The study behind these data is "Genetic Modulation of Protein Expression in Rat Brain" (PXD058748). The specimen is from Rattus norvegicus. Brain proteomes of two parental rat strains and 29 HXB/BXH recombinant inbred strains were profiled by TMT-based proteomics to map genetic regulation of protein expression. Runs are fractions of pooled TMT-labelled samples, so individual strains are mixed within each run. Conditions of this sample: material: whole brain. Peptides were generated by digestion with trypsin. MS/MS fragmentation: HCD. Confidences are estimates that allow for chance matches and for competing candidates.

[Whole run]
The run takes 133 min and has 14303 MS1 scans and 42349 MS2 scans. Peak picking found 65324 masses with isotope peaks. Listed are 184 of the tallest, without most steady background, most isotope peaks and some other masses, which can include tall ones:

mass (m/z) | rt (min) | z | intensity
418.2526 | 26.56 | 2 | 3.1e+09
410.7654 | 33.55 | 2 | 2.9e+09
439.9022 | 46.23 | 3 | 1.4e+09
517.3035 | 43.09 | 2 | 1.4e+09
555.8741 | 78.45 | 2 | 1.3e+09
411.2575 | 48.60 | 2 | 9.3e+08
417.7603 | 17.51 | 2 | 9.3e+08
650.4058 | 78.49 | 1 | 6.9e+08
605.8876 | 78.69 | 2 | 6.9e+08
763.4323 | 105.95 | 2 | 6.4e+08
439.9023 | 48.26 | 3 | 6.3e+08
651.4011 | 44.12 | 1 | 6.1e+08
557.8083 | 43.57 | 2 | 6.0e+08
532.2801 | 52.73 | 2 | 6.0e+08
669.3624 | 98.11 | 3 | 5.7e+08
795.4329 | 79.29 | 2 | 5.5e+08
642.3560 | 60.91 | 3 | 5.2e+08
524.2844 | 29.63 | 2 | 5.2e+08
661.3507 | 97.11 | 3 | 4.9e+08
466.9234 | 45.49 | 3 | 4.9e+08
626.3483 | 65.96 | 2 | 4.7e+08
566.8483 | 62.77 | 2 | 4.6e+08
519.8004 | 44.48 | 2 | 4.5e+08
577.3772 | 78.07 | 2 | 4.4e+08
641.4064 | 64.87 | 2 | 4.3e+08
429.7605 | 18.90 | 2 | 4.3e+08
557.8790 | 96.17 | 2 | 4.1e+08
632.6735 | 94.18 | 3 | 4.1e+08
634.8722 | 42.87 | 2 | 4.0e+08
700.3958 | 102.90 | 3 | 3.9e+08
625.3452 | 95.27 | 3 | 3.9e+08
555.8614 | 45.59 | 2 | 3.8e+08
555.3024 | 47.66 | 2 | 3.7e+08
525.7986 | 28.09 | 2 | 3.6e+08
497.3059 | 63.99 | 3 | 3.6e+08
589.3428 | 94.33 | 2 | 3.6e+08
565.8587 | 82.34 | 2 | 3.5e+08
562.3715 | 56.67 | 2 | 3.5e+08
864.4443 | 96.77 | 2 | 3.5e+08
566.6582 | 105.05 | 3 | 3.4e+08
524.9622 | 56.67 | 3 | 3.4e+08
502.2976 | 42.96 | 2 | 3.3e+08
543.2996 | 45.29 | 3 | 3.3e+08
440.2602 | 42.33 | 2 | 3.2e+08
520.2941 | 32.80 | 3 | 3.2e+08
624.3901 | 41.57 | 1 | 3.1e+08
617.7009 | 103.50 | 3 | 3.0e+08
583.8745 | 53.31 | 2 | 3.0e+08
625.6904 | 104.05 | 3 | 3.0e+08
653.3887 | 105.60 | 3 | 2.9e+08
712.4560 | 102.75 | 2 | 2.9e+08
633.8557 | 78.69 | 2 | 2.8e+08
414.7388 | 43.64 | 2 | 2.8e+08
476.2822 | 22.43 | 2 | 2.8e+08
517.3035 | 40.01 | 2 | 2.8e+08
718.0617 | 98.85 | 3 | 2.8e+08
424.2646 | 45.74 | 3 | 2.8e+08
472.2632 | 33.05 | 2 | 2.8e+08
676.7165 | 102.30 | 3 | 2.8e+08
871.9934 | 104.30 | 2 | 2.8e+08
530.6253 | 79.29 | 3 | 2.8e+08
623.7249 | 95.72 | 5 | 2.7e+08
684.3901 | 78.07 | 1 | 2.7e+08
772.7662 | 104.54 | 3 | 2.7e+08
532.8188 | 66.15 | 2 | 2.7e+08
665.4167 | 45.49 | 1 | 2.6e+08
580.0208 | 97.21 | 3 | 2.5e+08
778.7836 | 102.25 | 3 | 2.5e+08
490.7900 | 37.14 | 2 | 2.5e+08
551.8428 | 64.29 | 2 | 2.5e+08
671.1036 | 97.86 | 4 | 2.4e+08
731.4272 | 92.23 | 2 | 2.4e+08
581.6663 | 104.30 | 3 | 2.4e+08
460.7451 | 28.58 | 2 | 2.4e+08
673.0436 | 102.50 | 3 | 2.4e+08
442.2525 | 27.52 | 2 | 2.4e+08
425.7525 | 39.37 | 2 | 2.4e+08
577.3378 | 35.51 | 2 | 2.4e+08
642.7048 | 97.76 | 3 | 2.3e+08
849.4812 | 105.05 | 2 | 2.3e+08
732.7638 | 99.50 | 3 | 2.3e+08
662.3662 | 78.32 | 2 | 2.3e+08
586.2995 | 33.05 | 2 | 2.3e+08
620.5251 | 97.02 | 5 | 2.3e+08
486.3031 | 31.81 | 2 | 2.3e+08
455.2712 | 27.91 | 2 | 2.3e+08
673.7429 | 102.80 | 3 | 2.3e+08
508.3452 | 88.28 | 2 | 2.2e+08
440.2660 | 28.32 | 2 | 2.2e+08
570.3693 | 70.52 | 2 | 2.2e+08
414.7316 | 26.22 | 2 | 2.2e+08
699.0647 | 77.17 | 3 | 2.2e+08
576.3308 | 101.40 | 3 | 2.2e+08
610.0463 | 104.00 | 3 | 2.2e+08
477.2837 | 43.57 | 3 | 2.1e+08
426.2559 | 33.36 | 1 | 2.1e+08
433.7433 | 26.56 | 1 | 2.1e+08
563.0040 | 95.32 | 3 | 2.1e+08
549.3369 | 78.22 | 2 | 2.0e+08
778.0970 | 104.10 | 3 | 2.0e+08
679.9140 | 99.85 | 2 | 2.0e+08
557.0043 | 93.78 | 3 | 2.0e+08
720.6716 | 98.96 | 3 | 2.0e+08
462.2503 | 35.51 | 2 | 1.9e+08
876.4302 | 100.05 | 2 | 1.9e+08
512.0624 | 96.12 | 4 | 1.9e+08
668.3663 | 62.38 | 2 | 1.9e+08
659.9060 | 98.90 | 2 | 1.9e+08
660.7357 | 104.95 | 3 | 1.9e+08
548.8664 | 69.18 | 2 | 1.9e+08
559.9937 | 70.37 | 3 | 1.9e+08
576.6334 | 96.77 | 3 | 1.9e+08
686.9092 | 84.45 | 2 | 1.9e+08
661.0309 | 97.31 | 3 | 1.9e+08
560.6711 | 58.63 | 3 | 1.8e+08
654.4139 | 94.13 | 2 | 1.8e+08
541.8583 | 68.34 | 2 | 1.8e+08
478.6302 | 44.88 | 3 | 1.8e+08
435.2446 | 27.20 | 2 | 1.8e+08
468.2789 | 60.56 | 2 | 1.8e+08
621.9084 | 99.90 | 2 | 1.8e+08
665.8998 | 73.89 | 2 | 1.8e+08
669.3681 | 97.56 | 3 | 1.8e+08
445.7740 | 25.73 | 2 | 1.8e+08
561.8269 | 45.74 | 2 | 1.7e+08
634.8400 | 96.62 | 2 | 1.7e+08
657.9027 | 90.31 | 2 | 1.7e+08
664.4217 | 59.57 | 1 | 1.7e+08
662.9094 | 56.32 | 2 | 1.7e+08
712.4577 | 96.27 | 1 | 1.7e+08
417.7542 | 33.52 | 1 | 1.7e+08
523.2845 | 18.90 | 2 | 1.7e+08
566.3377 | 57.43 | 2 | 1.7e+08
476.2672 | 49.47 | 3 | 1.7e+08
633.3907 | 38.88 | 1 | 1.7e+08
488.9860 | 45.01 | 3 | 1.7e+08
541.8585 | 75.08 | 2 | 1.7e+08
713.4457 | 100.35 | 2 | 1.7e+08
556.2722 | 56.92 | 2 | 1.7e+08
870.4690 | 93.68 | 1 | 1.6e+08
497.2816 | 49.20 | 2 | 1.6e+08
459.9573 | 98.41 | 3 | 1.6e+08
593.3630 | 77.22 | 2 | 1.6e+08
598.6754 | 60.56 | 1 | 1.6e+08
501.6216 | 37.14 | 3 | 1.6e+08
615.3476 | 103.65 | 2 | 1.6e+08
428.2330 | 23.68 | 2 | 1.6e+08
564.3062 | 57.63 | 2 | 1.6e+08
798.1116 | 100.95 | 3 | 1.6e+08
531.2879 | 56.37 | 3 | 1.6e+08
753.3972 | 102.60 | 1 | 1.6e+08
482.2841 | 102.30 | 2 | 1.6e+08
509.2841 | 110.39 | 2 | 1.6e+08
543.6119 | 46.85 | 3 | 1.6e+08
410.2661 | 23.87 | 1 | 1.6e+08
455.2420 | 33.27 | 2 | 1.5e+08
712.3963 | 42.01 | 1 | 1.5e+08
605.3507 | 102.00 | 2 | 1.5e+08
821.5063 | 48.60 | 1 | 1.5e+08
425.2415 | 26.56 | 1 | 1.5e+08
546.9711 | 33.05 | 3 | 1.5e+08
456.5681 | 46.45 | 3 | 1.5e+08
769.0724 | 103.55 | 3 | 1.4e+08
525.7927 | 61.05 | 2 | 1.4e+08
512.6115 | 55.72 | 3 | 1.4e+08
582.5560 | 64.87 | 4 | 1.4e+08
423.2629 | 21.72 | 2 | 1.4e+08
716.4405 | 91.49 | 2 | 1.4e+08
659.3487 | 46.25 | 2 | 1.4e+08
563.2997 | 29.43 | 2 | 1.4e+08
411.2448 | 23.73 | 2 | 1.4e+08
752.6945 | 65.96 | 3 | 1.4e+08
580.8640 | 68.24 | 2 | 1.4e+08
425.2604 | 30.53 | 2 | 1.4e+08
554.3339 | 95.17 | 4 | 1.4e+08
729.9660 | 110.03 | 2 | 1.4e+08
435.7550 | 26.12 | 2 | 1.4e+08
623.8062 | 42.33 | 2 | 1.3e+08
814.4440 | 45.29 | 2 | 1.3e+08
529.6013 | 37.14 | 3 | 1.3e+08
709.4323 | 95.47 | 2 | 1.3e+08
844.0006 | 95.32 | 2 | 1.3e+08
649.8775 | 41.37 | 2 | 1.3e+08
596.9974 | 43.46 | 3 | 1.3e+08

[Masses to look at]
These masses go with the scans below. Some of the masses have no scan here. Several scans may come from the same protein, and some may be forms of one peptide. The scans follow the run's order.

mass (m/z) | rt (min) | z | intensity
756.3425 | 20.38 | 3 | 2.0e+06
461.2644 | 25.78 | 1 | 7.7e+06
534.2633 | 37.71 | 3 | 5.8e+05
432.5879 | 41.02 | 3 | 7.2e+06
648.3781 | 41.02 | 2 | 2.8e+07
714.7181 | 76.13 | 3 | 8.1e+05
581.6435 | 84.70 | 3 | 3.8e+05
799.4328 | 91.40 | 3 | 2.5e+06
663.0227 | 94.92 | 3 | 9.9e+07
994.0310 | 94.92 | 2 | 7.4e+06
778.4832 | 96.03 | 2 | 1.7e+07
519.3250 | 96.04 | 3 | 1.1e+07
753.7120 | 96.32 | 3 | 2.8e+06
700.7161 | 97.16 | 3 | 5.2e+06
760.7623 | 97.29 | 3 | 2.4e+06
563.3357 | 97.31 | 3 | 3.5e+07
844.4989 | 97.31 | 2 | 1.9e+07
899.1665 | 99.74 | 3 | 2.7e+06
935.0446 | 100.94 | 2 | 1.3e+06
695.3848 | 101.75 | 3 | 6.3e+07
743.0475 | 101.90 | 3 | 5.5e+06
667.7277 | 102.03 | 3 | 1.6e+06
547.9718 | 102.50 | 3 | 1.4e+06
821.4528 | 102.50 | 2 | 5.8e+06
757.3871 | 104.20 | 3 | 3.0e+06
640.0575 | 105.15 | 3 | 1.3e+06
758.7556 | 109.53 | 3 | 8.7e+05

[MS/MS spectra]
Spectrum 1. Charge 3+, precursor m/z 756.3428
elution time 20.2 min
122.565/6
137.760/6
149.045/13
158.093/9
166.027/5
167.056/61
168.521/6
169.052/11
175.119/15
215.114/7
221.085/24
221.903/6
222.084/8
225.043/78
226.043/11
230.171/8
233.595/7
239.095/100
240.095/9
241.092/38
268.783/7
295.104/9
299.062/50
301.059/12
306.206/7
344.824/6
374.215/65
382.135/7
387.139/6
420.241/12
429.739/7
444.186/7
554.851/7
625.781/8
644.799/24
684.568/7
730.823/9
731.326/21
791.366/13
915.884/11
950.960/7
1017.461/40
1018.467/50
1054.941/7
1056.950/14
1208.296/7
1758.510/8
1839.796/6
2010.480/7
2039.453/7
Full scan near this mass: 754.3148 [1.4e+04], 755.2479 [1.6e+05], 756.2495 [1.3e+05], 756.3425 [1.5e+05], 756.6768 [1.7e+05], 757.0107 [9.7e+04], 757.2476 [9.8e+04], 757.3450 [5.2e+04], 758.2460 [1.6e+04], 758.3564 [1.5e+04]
Candidate peptides:
  [+304.2071]-DQGSDGDRDPETGSGDAAGR - 0.90
Peak annotations:
y1 175.12
y4 374.22
y9 791.37
y11 1017.46
y13^2 644.80
y15^2 730.82
b1 420.24
b9^2 625.78
y1-NH3 158.09
y2-NH3 215.11
y19-NH3^2 915.88
internal DGDR 444.19
y11 isotope 1018.47

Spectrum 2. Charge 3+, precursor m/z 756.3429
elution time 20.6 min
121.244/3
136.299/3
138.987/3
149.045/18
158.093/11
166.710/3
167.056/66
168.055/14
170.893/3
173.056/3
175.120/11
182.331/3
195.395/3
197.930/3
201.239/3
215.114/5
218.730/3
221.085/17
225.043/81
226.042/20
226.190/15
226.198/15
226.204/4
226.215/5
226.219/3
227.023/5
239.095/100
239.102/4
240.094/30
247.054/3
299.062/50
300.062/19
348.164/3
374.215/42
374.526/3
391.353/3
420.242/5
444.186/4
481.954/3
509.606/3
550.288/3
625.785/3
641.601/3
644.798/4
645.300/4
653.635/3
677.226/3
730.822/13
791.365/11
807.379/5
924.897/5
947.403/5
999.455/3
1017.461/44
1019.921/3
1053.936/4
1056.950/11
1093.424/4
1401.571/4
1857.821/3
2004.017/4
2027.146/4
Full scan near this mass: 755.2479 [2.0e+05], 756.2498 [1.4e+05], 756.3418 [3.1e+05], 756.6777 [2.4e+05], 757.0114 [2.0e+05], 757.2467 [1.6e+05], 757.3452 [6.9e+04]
Same precursor as scan 1 and at about the same time. Recurring here: that scan's b1, b9^2, y1, y4, y9, y11, y13^2 and y15^2.
Candidate peptides:
  [+304.2071]-DQGSDGDRDPETGSGDAAGR - 0.90
Peak annotations:
y1 175.12
y4 374.22
y9 791.37
y11 1017.46
y13^2 644.80
y15^2 730.82
b1 420.24
b5 807.38
b9^2 625.79
b16^2 947.40
y1-NH3 158.09
y2-NH3 215.11
y11-H2O 999.46
internal DGDR 444.19
y13^2 isotope 645.30

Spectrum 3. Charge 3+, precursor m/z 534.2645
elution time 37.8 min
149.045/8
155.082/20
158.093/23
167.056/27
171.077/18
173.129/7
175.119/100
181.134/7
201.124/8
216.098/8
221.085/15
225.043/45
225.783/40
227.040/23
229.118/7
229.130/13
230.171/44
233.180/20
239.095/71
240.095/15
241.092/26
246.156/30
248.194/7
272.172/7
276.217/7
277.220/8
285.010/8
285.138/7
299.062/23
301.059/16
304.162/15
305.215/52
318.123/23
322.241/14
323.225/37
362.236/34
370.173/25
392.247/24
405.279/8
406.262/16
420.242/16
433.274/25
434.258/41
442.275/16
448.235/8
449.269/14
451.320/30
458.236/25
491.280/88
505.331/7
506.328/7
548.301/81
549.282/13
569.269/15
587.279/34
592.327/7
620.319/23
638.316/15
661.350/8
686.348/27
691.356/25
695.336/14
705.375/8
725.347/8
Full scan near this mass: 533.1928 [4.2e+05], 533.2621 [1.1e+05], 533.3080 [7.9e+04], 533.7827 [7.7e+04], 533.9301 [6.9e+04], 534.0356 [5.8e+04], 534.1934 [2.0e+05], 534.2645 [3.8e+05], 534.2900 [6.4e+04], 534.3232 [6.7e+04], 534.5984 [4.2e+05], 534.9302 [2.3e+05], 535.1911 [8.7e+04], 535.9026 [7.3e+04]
Candidate peptides:
  [+304.2071]-GEGM[+15.9949]SQAATIC[+57.0215]R - 0.99
Peak annotations:
y1 175.12
y3 448.24
y4 549.28
y5 620.32
y6 691.36
b1 362.24
b2 491.28
b3 548.30
b4 695.34
y1-NH3 158.09
y2-NH3 318.12
whole tag 305.22

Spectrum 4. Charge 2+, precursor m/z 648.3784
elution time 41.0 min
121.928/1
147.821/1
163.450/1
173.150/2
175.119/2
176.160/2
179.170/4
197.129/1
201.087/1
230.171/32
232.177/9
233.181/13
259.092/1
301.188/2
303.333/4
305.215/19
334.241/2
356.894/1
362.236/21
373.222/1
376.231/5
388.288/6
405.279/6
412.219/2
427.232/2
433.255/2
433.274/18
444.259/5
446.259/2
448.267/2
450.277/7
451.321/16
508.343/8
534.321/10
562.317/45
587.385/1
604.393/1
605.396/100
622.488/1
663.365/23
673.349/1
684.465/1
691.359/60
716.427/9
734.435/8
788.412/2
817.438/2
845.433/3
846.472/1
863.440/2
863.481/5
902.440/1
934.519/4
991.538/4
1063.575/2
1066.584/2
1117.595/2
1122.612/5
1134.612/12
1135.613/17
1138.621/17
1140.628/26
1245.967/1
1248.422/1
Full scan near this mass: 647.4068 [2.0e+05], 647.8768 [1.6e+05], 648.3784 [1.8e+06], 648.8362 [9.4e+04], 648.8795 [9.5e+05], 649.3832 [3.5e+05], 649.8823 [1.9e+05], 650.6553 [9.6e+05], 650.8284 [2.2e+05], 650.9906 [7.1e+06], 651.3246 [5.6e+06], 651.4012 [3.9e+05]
Candidate peptides:
  [+304.2071]-GAEEPGK[+304.2071] - 0.99
Peak annotations:
y1 451.32
y2 508.34
y3 605.40
y4 734.44
y5 863.48
y6 934.52
b1 362.24
b2 433.27
b3 562.32
b4 691.36
b5 788.41
b6 845.43
y3-H2O 587.39
y4-H2O 716.43
b4-H2O 673.35
a1 334.24
a2 405.28
a3 534.32
a4 663.37
a6 817.44
internal AE 201.09
internal EE 259.09
whole tag 305.22

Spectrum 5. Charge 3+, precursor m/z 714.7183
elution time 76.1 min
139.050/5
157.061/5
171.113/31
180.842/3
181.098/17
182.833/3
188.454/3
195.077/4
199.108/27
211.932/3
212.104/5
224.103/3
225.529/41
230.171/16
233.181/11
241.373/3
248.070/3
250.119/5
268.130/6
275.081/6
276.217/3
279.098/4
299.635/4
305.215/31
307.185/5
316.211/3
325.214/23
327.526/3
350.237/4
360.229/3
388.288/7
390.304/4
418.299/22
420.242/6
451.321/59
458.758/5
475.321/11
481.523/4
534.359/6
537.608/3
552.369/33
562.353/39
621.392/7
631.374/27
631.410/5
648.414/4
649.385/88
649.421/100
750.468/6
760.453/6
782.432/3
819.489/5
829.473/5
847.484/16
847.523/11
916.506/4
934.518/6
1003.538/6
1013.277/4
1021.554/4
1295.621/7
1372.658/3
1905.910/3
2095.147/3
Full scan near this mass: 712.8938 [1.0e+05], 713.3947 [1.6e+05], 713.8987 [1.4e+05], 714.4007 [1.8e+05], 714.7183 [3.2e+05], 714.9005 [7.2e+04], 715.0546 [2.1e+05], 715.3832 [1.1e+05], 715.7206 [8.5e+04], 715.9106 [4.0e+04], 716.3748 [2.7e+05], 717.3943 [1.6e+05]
Candidate peptides:
  [+304.2071]-LGSSPTSSC[+57.0215]NPTPTK[+304.2071] - 0.99
Peak annotations:
y1 451.32
y2 552.37
y3 649.42
y3^2 325.21
y4 750.47
y5 847.52
b1 418.30
b2 475.32
b3 562.35
b4 649.39
b6 847.48
b7 934.52
b8 1021.55
b10 1295.62
y3-H2O 631.41
y3-H2O^2 316.21
b4-H2O 631.37
b6-H2O 829.47
b7-H2O 916.51
b8-H2O 1003.54
a1 390.30
a3 534.36
a4 621.39
a6 819.49
internal PT-CO 171.11
internal PT-H2O 181.10
internal PT 199.11
internal NP 212.10
internal SC[+57.0215] 248.07
internal C[+57.0215]N 275.08
whole tag 305.22

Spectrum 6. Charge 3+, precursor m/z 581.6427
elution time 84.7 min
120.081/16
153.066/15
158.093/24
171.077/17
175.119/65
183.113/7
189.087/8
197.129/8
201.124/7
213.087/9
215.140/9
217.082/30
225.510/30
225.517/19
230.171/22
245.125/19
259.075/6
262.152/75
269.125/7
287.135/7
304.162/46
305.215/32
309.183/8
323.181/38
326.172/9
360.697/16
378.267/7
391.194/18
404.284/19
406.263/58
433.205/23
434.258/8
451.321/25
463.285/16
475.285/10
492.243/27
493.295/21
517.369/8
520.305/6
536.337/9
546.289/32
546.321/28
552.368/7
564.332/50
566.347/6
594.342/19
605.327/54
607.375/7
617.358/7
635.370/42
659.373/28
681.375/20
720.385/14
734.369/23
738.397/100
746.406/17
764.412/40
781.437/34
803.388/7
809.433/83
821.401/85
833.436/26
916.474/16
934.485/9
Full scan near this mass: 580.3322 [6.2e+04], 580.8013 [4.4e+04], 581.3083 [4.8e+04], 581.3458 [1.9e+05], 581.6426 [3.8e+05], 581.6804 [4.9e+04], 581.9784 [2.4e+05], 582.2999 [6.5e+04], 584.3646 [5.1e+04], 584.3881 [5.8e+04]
Candidate peptides:
  [+304.2071]-TSTSGAISELTESR - 0.99
Peak annotations:
y1 175.12
y2 262.15
y3 391.19
y4 492.24
y5 605.33
y6 734.37
y7 821.40
y8 934.49
b1 406.26
b2 493.30
b3 594.34
b4 681.38
b5 738.40
b6 809.43
y1-NH3 158.09
y2-NH3 245.13
y7-H2O 803.39
y8-H2O 916.47
b2-H2O 475.29
b5-H2O 720.39
a1 378.27
a3 566.35
a6 781.44
internal ST-H2O 171.08
internal IS-H2O 183.11
internal ST 189.09
internal LT-H2O 197.13
internal IS 201.12
internal LT 215.14
internal SE 217.08
whole tag 305.22
Apparently also in the isolation window: [+304.2071]-TGTAEM[+15.9949]SSILEER, 3+, precursor 581.96. Ions: y2 304.16, y3 433.21, b2 463.29, y4 546.29, b3 564.33, b4 635.37, y5 659.37, y6 746.41, b5 764.41, y7 833.44

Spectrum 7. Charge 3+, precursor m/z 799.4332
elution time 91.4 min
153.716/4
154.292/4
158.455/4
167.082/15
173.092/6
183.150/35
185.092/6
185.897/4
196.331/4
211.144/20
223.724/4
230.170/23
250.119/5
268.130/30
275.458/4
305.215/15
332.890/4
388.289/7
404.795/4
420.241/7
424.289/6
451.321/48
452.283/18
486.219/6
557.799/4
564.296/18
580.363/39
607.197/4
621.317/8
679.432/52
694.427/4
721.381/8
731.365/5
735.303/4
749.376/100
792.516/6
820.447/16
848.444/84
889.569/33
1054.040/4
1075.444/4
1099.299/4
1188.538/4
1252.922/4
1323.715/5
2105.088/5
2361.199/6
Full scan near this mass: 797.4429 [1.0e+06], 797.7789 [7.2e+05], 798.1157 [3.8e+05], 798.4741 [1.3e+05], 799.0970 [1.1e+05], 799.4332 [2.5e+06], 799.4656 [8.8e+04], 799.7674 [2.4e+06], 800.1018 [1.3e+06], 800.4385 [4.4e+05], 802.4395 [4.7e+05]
Candidate peptides:
  [+304.2071]-DGSGQVPSTAESSPIVEK[+304.2071] - 0.99
Peak annotations:
y1 451.32
y2 580.36
y3 679.43
y4 792.52
y5 889.57
b1 420.24
b3 564.30
b4 621.32
b5 749.38
b6 848.44
b5-H2O 731.37
a5 721.38
a6 820.45
internal PS-H2O 167.08
internal TA 173.09
internal PI-CO 183.15
internal PS 185.09
internal PI 211.14
internal PSTAE 486.22
whole tag 305.22

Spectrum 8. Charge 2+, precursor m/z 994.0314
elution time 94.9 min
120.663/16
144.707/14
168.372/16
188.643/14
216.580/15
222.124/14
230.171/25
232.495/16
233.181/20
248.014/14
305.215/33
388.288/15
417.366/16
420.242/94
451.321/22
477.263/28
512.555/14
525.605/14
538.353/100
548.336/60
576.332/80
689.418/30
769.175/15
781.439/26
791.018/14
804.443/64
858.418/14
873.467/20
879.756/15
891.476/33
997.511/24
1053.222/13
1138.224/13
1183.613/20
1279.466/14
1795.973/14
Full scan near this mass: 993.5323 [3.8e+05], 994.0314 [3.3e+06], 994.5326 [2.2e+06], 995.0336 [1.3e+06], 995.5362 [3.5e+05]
Candidate peptides:
  [+304.2071]-DGVLDSVTDQDSK[+304.2071] - 0.99
Peak annotations:
y1 451.32
y2 538.35
y4 781.44
y6 997.51
y8 1183.61
b1 420.24
b2 477.26
b3 576.33
b4 689.42
b5 804.44
b6 891.48
b6-H2O 873.47
a3 548.34
whole tag 305.22

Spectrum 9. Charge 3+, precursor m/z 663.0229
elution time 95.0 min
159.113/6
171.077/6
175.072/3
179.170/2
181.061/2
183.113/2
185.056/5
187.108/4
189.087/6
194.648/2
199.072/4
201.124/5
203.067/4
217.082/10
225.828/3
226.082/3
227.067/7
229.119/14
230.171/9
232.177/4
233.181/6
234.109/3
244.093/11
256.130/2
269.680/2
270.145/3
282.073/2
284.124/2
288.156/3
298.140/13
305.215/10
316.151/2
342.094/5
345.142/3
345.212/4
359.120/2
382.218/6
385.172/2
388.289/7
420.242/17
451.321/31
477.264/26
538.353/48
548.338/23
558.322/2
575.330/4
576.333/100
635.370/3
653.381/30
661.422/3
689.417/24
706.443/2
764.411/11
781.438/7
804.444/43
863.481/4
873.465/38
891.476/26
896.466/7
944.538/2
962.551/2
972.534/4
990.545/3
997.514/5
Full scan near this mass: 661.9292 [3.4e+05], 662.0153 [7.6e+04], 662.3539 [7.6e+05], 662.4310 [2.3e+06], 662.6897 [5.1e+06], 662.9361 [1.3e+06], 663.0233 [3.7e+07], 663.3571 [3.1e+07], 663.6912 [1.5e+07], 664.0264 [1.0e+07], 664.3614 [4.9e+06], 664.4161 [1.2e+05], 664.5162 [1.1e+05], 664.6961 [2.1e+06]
The same neutral mass as scan 8, in a different charge state and at about the same time. Shared peaks include that scan's b3, b4, b5, b6, y1, y2, y4 and y6.
Candidate peptides:
  [+304.2071]-DGVLDSVTDQDSK[+304.2071] - 0.99
Peak annotations:
y1 451.32
y2 538.35
y2^2 269.68
y3 653.38
y4 781.44
y5 896.47
y6 997.51
b1 420.24
b2 477.26
b3 576.33
b4 689.42
b5 804.44
b6 891.48
b7 990.55
y3-H2O 635.37
y4-NH3 764.41
y4-H2O^2 382.22
b3-H2O 558.32
b6-H2O 873.47
b7-H2O 972.53
a3 548.34
a4 661.42
a6 863.48
a7 962.55
internal SV-CO 159.11
internal DS-CO 175.07
internal VT-H2O 183.11
internal DS-H2O 185.06
internal SV 187.11
internal TD-CO 189.09
internal TD-H2O 199.07
internal VT 201.12
internal DS 203.07
internal TD 217.08
internal LD 229.12
internal DQ 244.09
internal SVT-H2O 270.15
internal SVT 288.16
internal LDS-H2O 298.14
internal LDS 316.15
internal TDQ 345.14
internal DQD 359.12
whole tag 305.22

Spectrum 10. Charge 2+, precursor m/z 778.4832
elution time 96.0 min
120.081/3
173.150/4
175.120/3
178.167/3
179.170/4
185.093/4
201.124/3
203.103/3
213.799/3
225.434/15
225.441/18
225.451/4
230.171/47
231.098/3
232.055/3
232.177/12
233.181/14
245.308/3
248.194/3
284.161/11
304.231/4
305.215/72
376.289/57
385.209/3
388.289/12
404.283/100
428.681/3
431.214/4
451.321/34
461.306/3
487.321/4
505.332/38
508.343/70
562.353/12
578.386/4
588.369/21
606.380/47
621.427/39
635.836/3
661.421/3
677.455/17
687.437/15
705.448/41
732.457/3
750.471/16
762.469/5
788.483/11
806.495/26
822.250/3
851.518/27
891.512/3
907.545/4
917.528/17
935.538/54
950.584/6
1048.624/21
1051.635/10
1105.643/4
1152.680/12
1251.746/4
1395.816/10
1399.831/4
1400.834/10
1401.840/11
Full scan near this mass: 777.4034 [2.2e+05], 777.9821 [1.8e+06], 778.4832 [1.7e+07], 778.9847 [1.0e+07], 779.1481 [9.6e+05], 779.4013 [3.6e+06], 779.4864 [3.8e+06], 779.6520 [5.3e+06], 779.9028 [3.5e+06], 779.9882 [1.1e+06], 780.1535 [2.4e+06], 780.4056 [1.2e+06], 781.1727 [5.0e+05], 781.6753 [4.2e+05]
Candidate peptides:
  [+304.2071]-VTTVTEIGK[+304.2071] - 0.99
Peak annotations:
y1 451.32
y2 508.34
y3 621.43
y4 750.47
y5 851.52
y6 950.58
y7 1051.64
y8 1152.68
b1 404.28
b2 505.33
b3 606.38
b4 705.45
b5 806.50
b6 935.54
b7 1048.62
b8 1105.64
y4-H2O 732.46
b2-H2O 487.32
b3-H2O 588.37
b4-H2O 687.44
b5-H2O 788.48
b6-H2O 917.53
a1 376.29
a3 578.39
a4 677.46
a6 907.55
internal TT-H2O 185.09
internal TV 201.12
internal TT 203.10
internal TE 231.10
internal TVTE 431.21
whole tag 305.22

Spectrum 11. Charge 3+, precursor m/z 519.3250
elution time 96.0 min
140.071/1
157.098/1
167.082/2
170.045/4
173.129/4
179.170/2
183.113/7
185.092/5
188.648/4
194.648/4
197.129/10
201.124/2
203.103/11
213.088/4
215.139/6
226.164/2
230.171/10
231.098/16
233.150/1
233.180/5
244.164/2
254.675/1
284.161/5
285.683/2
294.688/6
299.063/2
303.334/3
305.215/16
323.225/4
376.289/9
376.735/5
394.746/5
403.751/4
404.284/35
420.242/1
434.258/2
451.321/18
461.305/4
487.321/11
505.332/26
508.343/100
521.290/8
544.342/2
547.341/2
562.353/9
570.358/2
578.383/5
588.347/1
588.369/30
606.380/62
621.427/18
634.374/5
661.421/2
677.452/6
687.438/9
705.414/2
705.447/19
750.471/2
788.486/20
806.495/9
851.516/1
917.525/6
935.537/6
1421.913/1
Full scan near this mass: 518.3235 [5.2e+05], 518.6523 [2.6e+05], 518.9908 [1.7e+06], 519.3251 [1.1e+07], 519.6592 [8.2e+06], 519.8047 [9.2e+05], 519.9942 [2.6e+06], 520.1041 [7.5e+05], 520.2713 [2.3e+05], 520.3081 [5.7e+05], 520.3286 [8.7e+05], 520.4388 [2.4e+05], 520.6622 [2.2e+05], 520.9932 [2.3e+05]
The same neutral mass as scan 10, at another charge and at about the same time. Recurring here: that scan's b4, b5, b6, y1, y2, y3, y4 and y5.
Candidate peptides:
  [+304.2071]-VTTVTEIGK[+304.2071] - 0.99
Peak annotations:
y1 451.32
y1^2 226.16
y2 508.34
y2^2 254.68
y3 621.43
y4 750.47
y5 851.52
b1 404.28
b2 505.33
b3 606.38
b4 705.45
b5 806.50
b6 935.54
b2-H2O 487.32
b3-H2O 588.37
b4-H2O 687.44
b5-H2O 788.49
b6-H2O 917.53
a1 376.29
a3 578.38
a4 677.45
internal TV-CO 173.13
internal TV-H2O 183.11
internal TT-H2O 185.09
internal TV 201.12
internal TT 203.10
internal TE-H2O 213.09
internal TE 231.10
whole tag 305.22

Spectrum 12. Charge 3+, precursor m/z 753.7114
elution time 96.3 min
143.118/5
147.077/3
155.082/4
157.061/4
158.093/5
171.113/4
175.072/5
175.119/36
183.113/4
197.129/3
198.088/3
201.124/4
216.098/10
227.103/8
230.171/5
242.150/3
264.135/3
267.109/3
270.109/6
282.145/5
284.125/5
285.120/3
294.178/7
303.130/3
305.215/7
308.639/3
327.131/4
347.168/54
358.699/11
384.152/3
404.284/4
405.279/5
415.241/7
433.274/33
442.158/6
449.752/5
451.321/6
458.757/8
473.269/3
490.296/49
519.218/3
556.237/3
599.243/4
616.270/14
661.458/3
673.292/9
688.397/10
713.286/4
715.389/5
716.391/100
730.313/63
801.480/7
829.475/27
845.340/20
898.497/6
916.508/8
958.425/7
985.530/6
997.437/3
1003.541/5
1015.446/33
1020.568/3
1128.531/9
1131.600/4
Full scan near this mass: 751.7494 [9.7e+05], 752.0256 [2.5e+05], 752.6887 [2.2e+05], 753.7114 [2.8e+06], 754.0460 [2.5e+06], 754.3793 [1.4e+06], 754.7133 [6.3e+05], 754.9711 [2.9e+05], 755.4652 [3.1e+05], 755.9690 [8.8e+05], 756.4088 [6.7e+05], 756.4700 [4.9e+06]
Candidate peptides:
  [+304.2071]-QGPELSSQLGLDGGPGDGDR - 0.99
Peak annotations:
y1 175.12
y3 347.17
y5 519.22
y6 616.27
y6^2 308.64
y7 673.29
y8 730.31
y9 845.34
y10 958.43
y11 1015.45
y12 1128.53
b1 433.27
b2 490.30
b4 716.39
b5 829.48
b6 916.51
b7 1003.54
b8 1131.60
y1-NH3 158.09
y6-NH3 599.24
y8-NH3 713.29
y11-H2O 997.44
b2-NH3 473.27
b6-H2O 898.50
b7-H2O 985.53
a1 405.28
a4 688.40
a5 801.48
internal LG-CO 143.12
internal SS-CO 147.08
internal GP 155.08
internal SS-H2O 157.06
internal LG 171.11
internal SS 175.07
internal LS-H2O 183.11
internal SQ-H2O 198.09
internal LS 201.12
internal SQ 216.10
internal PE 227.10
internal QL 242.15
internal PGD 270.11
internal GPE 284.13
internal SSQ-H2O 285.12
internal SSQ 303.13
internal DGGP 327.13
internal PGDGD 442.16
whole tag 305.22

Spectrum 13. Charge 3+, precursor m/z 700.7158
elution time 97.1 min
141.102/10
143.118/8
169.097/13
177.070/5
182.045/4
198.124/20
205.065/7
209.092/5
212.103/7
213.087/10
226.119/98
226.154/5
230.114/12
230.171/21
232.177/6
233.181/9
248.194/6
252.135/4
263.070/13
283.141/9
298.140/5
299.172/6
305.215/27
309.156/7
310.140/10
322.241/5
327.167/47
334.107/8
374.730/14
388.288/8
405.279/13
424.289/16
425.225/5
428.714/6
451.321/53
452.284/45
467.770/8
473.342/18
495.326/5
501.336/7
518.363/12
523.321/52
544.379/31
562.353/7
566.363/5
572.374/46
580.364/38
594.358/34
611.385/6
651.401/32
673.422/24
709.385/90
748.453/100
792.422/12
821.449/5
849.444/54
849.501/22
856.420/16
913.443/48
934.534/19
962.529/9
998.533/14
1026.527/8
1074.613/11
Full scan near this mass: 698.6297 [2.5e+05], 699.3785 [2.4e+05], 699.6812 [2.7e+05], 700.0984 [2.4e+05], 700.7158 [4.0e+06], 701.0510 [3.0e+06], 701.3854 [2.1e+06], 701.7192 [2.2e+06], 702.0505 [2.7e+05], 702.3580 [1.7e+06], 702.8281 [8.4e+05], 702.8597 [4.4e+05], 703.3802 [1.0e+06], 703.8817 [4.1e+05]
Candidate peptides:
  [+304.2071]-FAADM[+15.9949]GIPQTPAEK[+304.2071] - 0.99
Peak annotations:
y1 451.32
y2 580.36
y3 651.40
y4 748.45
y4^2 374.73
y5 849.50
y7 1074.61
b1 452.28
b2 523.32
b3 594.36
b4 709.39
b5 856.42
b6 913.44
b7 1026.53
y2-H2O 562.35
b5-CH4SO 792.42
b6-CH4SO 849.44
b7-CH4SO 962.53
a1 424.29
a2 495.33
a3 566.36
a7 998.53
internal PA-CO 141.10
internal PA 169.10
internal M[+15.9949]G-CO 177.07
internal PQ-CO 198.12
internal M[+15.9949]G 205.07
internal QT-H2O 212.10
internal PQ 226.12
internal QT 230.11
internal DM[+15.9949] 263.07
internal PAE 298.14
internal PQT-H2O 309.16
internal PQT 327.17
internal ADM[+15.9949] 334.11
whole tag 305.22

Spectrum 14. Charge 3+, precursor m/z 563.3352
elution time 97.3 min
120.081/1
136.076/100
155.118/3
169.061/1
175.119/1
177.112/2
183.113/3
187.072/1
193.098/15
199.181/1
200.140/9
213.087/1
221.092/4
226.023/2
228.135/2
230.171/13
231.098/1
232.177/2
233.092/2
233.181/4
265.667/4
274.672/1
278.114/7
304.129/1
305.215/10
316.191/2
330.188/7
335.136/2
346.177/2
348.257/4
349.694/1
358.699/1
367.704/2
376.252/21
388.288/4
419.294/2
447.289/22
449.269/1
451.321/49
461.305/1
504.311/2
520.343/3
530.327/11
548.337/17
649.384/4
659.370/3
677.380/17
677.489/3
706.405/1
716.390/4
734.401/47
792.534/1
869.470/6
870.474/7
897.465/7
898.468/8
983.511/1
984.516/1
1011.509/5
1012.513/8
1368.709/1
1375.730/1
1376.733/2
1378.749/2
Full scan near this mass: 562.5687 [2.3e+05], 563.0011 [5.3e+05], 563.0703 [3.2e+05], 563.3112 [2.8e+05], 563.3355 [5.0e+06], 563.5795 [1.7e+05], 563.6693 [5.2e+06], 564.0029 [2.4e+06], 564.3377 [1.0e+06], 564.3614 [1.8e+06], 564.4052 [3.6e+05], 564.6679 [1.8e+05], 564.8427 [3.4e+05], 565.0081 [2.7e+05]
Candidate peptides:
  [+304.2071]-AATEGYNILK[+304.2071] - 0.99
Peak annotations:
y1 451.32
y3 677.49
b1 376.25
b2 447.29
b3 548.34
b4 677.38
b5 734.40
b6 897.47
b7 1011.51
b3-H2O 530.33
b4-H2O 659.37
b5-H2O 716.39
a1 348.26
a2 419.29
a3 520.34
a4 649.38
a5 706.41
a6 869.47
a7 983.51
internal EG-H2O 169.06
internal EG 187.07
internal GY-CO 193.10
internal NI-CO 200.14
internal TE-H2O 213.09
internal GY 221.09
internal NI 228.14
internal TE 231.10
internal YN 278.11
internal GYN 335.14
immonium Y 136.08
whole tag 305.22
a6 isotope 870.47
a7 isotope 984.52

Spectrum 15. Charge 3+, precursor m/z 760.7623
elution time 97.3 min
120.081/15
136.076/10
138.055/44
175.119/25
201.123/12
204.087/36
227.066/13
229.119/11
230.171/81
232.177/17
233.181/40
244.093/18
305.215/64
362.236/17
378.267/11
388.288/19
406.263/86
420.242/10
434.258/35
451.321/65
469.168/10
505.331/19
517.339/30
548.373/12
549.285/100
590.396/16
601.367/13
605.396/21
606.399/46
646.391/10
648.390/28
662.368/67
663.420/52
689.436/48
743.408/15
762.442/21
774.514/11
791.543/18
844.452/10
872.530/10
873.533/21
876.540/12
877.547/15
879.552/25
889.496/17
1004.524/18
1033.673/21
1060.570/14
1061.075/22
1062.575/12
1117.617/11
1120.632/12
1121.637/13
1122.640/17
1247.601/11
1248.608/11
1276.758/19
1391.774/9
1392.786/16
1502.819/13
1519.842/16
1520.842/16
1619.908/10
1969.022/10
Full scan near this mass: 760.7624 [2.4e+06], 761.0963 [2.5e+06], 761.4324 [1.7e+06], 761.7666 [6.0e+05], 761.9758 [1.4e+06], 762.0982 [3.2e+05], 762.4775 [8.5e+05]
Candidate peptides:
  [+304.2071]-EDLVQDQDLEAIRK[+304.2071] - 0.99
Peak annotations:
y1 451.32
y4 791.54
y6 1033.67
y6^2 517.34
y8 1276.76
y9 1391.77
y10 1519.84
b1 434.26
b2 549.29
b3 662.37
b5 889.50
b6 1004.52
b8 1247.60
y2-NH3 590.40
y4-NH3 774.51
y10-NH3 1502.82
a1 406.26
whole tag 305.22
b8 isotope 1248.61
y9 isotope 1392.79
y10 isotope 1520.84

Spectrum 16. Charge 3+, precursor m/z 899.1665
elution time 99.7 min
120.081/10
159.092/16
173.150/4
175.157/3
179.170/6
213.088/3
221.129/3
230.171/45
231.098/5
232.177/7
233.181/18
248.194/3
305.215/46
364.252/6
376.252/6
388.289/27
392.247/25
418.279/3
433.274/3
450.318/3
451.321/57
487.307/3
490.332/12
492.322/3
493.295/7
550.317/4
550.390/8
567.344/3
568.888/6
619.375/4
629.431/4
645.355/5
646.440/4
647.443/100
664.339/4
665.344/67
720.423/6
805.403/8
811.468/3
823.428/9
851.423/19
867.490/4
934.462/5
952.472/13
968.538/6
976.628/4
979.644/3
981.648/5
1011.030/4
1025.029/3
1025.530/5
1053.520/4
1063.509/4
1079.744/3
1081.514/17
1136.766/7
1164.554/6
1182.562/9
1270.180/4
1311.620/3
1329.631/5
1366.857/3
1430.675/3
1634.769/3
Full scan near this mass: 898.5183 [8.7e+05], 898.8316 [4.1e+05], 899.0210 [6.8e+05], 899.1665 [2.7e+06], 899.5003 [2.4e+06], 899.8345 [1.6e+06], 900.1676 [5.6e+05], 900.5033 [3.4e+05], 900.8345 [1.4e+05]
Candidate peptides:
  [+304.2071]-STGDWTETFTEGK[+304.2071]PVK[+304.2071] - 0.99
Peak annotations:
y1 451.32
y2 550.39
y3 647.44
y4 1079.74
y5 1136.77
y5^2 568.89
y7 1366.86
b1 392.25
b2 493.30
b3 550.32
b4 665.34
b5 851.42
b6 952.47
b7 1081.51
b8 1182.56
b9 1329.63
b10 1430.68
b13^2 1025.03
y3-H2O 629.43
b6-H2O 934.46
b7-H2O 1063.51
b8-H2O 1164.55
b9-H2O 1311.62
a1 364.25
a5 823.43
a7 1053.52
internal TE-H2O 213.09
internal TE 231.10
internal GK[+304.2071] 490.33
internal EGK[+304.2071] 619.38
internal TEGK[+304.2071] 720.42
immonium F 120.08
immonium W 159.09
whole tag 305.22
b13^2 isotope 1025.53

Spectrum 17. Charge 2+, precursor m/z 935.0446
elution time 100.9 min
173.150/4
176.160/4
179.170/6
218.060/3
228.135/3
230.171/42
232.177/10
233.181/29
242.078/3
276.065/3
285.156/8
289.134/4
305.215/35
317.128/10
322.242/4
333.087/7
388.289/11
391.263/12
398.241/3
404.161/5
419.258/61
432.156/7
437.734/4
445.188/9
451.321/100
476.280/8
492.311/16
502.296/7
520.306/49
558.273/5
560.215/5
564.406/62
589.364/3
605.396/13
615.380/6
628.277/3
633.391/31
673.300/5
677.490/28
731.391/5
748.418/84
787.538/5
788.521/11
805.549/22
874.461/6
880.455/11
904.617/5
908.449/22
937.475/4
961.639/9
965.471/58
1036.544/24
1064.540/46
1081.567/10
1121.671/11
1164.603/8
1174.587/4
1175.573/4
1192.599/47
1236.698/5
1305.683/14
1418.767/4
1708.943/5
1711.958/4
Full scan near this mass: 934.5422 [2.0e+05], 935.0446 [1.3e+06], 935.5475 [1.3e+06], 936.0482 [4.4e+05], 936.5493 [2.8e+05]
Candidate peptides:
  [+304.2071]-NTLDC[+57.0215]GVQILK[+304.2071] - 0.99
Peak annotations:
y1 451.32
y2 564.41
y3 677.49
y4 805.55
y5 904.62
y6 961.64
y7 1121.67
y8 1236.70
b1 419.26
b2 520.31
b3 633.39
b4 748.42
b5 908.45
b6 965.47
b7 1064.54
b8 1192.60
b9 1305.68
b10 1418.77
y4-H2O 787.54
y4-NH3 788.52
b2-H2O 502.30
b3-H2O 615.38
b4-NH3 731.39
b8-H2O 1174.59
b8-NH3 1175.57
a1 391.26
a2 492.31
a3 605.40
a5 880.46
a6 937.48
a7 1036.54
a8 1164.60
internal C[+57.0215]G 218.06
internal VQ 228.14
internal DC[+57.0215] 276.07
internal GVQ 285.16
internal C[+57.0215]GV 317.13
internal DC[+57.0215]G 333.09
internal GVQI 398.24
internal DC[+57.0215]GV 432.16
internal C[+57.0215]GVQ 445.19
whole tag 305.22

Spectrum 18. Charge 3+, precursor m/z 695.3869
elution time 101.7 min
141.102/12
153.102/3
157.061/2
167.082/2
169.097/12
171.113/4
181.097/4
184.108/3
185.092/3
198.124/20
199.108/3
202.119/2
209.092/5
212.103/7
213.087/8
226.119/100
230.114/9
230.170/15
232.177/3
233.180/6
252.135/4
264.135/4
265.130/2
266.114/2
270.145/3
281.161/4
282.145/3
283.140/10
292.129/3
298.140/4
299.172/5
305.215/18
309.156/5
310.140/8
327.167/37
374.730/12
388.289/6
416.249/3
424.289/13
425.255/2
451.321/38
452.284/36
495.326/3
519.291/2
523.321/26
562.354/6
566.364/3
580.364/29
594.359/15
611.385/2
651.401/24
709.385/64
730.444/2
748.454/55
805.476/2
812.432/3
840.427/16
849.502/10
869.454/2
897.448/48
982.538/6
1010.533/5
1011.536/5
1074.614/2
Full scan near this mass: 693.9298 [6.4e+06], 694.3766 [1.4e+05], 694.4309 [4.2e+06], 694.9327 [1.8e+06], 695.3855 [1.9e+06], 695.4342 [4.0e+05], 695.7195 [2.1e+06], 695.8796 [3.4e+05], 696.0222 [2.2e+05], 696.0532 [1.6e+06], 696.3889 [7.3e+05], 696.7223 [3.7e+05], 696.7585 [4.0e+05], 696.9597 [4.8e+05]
Against scan 13, this peptide measures about 15.99 Da lighter. Shared peaks include scan 13's b4, y1, y2, y3, y4, y4^2, y5 and y7. Moved by the same mass: that scan's b5 to 840.43, b6 to 897.45, b7 to 1010.53.
Candidate peptides:
  [+304.2071]-FAADMGIPQTPAEK[+304.2071] - 0.99
Peak annotations:
y1 451.32
y2 580.36
y3 651.40
y4 748.45
y4^2 374.73
y5 849.50
y5^2 425.26
y7 1074.61
b1 452.28
b2 523.32
b3 594.36
b4 709.39
b5 840.43
b6 897.45
b7 1010.53
y2-H2O 562.35
y4-H2O 730.44
y5-H2O^2 416.25
a1 424.29
a2 495.33
a3 566.36
a5 812.43
a6 869.45
a7 982.54
internal PA-CO 141.10
internal PA 169.10
internal GI 171.11
internal TP-H2O 181.10
internal PQ-CO 198.12
internal TP 199.11
internal QT-CO 202.12
internal QT-H2O 212.10
internal PQ 226.12
internal QT 230.11
internal TPA-H2O 252.14
internal TPA 270.15
internal PAE 298.14
internal PQT-H2O 309.16
internal PQT 327.17
whole tag 305.22
b7 isotope 1011.54

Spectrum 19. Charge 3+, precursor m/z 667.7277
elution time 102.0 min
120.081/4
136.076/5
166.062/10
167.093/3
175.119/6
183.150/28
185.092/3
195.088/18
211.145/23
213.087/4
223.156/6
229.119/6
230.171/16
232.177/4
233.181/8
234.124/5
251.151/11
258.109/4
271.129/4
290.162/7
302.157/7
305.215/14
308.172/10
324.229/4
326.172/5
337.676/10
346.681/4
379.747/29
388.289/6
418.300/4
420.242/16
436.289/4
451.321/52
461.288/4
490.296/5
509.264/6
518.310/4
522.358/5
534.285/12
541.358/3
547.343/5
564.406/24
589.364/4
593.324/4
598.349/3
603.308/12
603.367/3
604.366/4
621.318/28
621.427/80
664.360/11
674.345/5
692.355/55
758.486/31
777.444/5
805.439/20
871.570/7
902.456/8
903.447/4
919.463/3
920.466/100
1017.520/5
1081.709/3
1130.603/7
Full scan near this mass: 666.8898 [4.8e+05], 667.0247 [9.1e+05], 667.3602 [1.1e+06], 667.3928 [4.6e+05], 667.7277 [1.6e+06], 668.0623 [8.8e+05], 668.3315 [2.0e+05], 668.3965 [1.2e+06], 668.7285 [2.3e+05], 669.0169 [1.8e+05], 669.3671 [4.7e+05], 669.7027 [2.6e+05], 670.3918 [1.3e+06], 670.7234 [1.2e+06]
Candidate peptides:
  [+304.2071]-DNSALDPIIHGLK[+304.2071] - 0.99
Peak annotations:
y1 451.32
y2 564.41
y3 621.43
y4 758.49
y4^2 379.75
y5 871.57
y5^2 436.29
y7 1081.71
y7^2 541.36
b1 420.24
b2 534.29
b3 621.32
b4 692.36
b5 805.44
b6 920.47
b7 1017.52
b8 1130.60
b3-H2O 603.31
b4-H2O 674.35
b6-H2O 902.46
b6-NH3 903.45
a3 593.32
a4 664.36
a5 777.44
internal HG-CO 167.09
internal PI-CO 183.15
internal DP-CO 185.09
internal HG 195.09
internal PI 211.15
internal DP 213.09
internal IH-CO 223.16
internal LD 229.12
internal IH 251.15
internal IHG 308.17
internal PII 324.23
internal LDP 326.17
internal PIIH 461.29
internal PIIHG 518.31
whole tag 305.22

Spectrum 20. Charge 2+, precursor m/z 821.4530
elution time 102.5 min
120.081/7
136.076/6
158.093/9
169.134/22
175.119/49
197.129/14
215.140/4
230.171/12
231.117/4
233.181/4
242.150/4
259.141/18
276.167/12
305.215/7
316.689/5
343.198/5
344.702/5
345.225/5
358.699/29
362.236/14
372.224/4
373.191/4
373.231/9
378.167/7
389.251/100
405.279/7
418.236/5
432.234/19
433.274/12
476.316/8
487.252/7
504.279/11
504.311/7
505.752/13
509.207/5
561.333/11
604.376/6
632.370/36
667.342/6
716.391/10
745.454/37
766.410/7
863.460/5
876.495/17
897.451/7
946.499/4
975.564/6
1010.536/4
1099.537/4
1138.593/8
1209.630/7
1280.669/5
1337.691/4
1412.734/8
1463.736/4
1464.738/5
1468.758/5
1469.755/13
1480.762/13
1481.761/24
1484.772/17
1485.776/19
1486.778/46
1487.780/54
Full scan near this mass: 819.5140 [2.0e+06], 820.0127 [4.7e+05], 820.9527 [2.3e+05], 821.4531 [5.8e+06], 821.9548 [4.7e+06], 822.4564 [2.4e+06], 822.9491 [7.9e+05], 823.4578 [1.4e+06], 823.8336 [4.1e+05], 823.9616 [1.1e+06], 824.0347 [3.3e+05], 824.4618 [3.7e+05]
Candidate peptides:
  [+304.2071]-GAAGALMVYDITR - 0.99
Peak annotations:
y1 175.12
y2 276.17
y3 389.25
y4 504.28
y5 667.34
y6 766.41
y7 897.45
y8 1010.54
y10 1138.59
y11 1209.63
y12 1280.67
b1 362.24
b2 433.27
b3 504.31
b4 561.33
b5 632.37
b6 745.45
b7 876.50
b8 975.56
y1-NH3 158.09
y2-NH3 259.14
y3-NH3 372.22
y4-NH3 487.25
a2 405.28
a3 476.32
a5 604.38
internal IT-H2O 197.13
internal IT 215.14
internal MV 231.12
internal GAL 242.15
internal GALM 373.19
internal VYD 378.17
internal MVYD 509.21
immonium Y 136.08
whole tag 305.22

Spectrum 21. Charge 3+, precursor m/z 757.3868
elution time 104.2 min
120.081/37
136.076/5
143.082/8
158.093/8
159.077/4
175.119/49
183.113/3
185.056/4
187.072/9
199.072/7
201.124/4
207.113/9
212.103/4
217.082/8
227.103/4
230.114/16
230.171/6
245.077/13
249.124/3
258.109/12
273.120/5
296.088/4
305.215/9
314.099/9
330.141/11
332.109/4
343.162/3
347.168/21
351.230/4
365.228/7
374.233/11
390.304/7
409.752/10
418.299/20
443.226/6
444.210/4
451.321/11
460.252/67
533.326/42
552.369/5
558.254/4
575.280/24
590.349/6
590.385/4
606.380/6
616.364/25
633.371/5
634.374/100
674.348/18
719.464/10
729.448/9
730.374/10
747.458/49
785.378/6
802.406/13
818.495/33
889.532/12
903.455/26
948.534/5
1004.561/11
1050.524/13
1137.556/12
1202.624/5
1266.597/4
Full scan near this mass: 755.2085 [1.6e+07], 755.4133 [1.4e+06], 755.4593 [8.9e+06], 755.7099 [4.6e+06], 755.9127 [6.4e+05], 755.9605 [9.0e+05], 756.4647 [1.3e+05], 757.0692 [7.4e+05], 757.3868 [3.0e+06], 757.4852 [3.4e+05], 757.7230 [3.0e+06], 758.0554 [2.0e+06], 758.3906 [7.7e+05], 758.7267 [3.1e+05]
Candidate peptides:
  [+304.2071]-IDTIAADESFTQVDIGDR - 0.99
Peak annotations:
y1 175.12
y3 347.17
y4 460.25
y5 575.28
y6 674.35
y7 802.41
y8 903.46
y9 1050.52
y10 1137.56
y11 1266.60
b1 418.30
b2 533.33
b3 634.37
b4 747.46
b5 818.50
b6 889.53
b7 1004.56
y1-NH3 158.09
y2-NH3 273.12
y3-NH3 330.14
y4-NH3 443.23
y5-NH3 558.25
y7-NH3 785.38
b3-H2O 616.36
b4-H2O 729.45
b9-H2O 1202.62
a1 390.30
a3 606.38
a4 719.46
internal AA 143.08
internal AD-CO 159.08
internal AD 187.07
internal DT-H2O 199.07
internal TQ-H2O 212.10
internal DT 217.08
internal TQ 230.11
internal DE 245.08
internal FT 249.12
internal AAD 258.11
internal DES-H2O 314.10
internal DES 332.11
internal QVD 343.16
internal TQVD 444.21
immonium F 120.08
whole tag 305.22

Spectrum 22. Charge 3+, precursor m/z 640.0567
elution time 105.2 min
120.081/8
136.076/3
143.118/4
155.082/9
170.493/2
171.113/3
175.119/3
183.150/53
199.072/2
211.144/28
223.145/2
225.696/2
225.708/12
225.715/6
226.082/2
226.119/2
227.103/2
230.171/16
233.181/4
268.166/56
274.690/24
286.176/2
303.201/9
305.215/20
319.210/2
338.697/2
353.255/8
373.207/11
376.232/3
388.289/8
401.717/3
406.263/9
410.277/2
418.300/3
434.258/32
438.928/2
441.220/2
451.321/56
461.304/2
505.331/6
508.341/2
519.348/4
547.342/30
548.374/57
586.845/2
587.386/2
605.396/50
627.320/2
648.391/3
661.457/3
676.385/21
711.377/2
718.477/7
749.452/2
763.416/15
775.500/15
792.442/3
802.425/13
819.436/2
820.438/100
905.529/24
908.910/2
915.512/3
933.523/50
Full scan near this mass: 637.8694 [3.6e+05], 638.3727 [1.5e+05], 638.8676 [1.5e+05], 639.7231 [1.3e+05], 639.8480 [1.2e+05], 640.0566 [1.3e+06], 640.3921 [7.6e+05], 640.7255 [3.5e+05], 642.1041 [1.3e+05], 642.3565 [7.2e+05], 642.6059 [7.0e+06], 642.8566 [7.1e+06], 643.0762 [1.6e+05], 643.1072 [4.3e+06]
Candidate peptides:
  [+304.2071]-EIESGLPLGLGPK[+304.2071] - 0.99
Peak annotations:
y1 451.32
y2 548.37
y2^2 274.69
y3 605.40
y3^2 303.20
y4 718.48
y5 775.50
b1 434.26
b2 547.34
b3 676.39
b4 763.42
b5 820.44
b6 933.52
y3-H2O 587.39
b5-H2O 802.43
b6-H2O 915.51
a1 406.26
a2 519.35
a3 648.39
a5 792.44
a6 905.53
internal GL-CO 143.12
internal GP 155.08
internal GL 171.11
internal LP-CO 183.15
internal LP 211.14
internal GLP 268.17
whole tag 305.22

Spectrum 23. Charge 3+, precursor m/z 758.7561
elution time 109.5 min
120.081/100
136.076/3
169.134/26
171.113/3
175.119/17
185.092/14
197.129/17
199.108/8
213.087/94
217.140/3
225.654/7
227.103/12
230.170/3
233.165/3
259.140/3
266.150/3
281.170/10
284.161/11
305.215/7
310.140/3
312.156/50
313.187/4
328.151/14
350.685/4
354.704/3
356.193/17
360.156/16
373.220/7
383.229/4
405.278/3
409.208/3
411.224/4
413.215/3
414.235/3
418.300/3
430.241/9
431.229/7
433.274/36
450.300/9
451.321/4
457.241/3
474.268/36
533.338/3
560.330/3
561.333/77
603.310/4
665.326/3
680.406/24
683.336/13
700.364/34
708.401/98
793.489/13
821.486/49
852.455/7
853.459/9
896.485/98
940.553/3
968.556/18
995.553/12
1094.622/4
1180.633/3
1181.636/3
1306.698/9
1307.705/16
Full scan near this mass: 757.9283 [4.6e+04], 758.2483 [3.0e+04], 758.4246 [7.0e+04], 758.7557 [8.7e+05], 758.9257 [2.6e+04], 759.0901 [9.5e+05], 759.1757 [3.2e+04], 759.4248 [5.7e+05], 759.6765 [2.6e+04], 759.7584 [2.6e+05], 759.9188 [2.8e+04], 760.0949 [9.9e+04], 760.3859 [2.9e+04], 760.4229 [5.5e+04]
Candidate peptides:
  [+304.2071]-QQFIFPDVVPVPETPTR - 0.99
Peak annotations:
y1 175.12
y3 373.22
y4 474.27
y5 603.31
y6 700.36
y6^2 350.69
y8 896.49
y9 995.55
y10 1094.62
y12 1306.70
b1 433.27
b2 561.33
b3 708.40
b4 821.49
b5 968.56
b7 1180.63
y2-NH3 259.14
y3-NH3 356.19
y4-NH3 457.24
y6-NH3 683.34
a1 405.28
a2 533.34
a3 680.41
a4 793.49
a5 940.55
internal VP-CO 169.13
internal TP-CO 171.11
internal PD-CO 185.09
internal VP 197.13
internal TP 199.11
internal PD 213.09
internal PE 227.10
internal PET-H2O 310.14
internal PDV 312.16
internal PET 328.15
internal FPD 360.16
internal PDVV 411.22
immonium F 120.08
whole tag 305.22
b7 isotope 1181.64

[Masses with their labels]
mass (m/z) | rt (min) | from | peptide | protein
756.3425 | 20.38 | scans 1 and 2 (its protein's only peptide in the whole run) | [+304.2071]-DQGSDGDRDPETGSGDAAGR | Ano8 (rests on one peptide)
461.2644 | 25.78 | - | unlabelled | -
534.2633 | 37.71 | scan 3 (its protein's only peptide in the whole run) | [+304.2071]-GEGM[+15.9949]SQAATIC[+57.0215]R | Fah (rests on one peptide)
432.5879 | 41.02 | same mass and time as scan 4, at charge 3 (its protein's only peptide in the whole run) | [+304.2071]-GAEEPGK[+304.2071] | Agap2 (rests on one peptide)
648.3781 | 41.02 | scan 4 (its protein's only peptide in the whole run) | [+304.2071]-GAEEPGK[+304.2071] | Agap2 (rests on one peptide)
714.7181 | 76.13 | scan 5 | [+304.2071]-LGSSPTSSC[+57.0215]NPTPTK[+304.2071] | Specc1
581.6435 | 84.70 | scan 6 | [+304.2071]-TSTSGAISELTESR | Specc1
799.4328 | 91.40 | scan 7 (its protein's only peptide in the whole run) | [+304.2071]-DGSGQVPSTAESSPIVEK[+304.2071] | Clcc1 (rests on one peptide)
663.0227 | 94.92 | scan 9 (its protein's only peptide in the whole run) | [+304.2071]-DGVLDSVTDQDSK[+304.2071] | Ig kappa chain C region, A allele (P01836) (rests on one peptide)
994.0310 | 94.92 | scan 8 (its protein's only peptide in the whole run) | [+304.2071]-DGVLDSVTDQDSK[+304.2071] | Ig kappa chain C region, A allele (P01836) (rests on one peptide)
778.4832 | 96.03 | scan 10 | [+304.2071]-VTTVTEIGK[+304.2071] | Copa
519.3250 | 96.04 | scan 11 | [+304.2071]-VTTVTEIGK[+304.2071] | Copa
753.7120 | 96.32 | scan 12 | [+304.2071]-QGPELSSQLGLDGGPGDGDR | Edc4
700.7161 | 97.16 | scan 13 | [+304.2071]-FAADM[+15.9949]GIPQTPAEK[+304.2071] | Asrgl1
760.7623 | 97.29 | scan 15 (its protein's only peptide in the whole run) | [+304.2071]-EDLVQDQDLEAIRK[+304.2071] | Zer1 (rests on one peptide)
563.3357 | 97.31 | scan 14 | [+304.2071]-AATEGYNILK[+304.2071] | Asrgl1
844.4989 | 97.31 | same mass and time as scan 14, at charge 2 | [+304.2071]-AATEGYNILK[+304.2071] | Asrgl1
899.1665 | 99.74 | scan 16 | [+304.2071]-STGDWTETFTEGK[+304.2071]PVK[+304.2071] | Rtn3
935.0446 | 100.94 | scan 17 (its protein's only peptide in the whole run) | [+304.2071]-NTLDC[+57.0215]GVQILK[+304.2071] | Slc25a1 (rests on one peptide)
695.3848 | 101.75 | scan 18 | [+304.2071]-FAADMGIPQTPAEK[+304.2071] | Asrgl1
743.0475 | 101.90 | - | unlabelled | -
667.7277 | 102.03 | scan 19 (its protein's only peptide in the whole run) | [+304.2071]-DNSALDPIIHGLK[+304.2071] | Ptprg (rests on one peptide)
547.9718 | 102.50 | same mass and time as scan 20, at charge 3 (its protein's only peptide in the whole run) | [+304.2071]-GAAGALMVYDITR | Rab14 (rests on one peptide)
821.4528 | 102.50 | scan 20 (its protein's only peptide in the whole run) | [+304.2071]-GAAGALMVYDITR | Rab14 (rests on one peptide)
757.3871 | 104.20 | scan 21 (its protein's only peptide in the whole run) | [+304.2071]-IDTIAADESFTQVDIGDR | Epha4 (rests on one peptide)
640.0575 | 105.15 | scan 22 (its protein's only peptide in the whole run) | [+304.2071]-EIESGLPLGLGPK[+304.2071] | Frmpd3 (rests on one peptide)
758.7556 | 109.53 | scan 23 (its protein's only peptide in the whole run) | [+304.2071]-QQFIFPDVVPVPETPTR | Ksr2 (rests on one peptide)

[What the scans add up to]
- Scans 5 and 6: 2 peptides of Sperm antigen with calponin homology and coiled-coil domains 1 (Specc1, A0A0G2K5D7). These scans cover residues 75-88 and 130-144 of its 1058 residues.
- Scans 13, 14 and 18: 2 peptides of Isoaspartyl peptidase/L-asparaginase (Asrgl1, Q8VI04). These scans cover residues 53-62 and 148-161 of its 333 residues.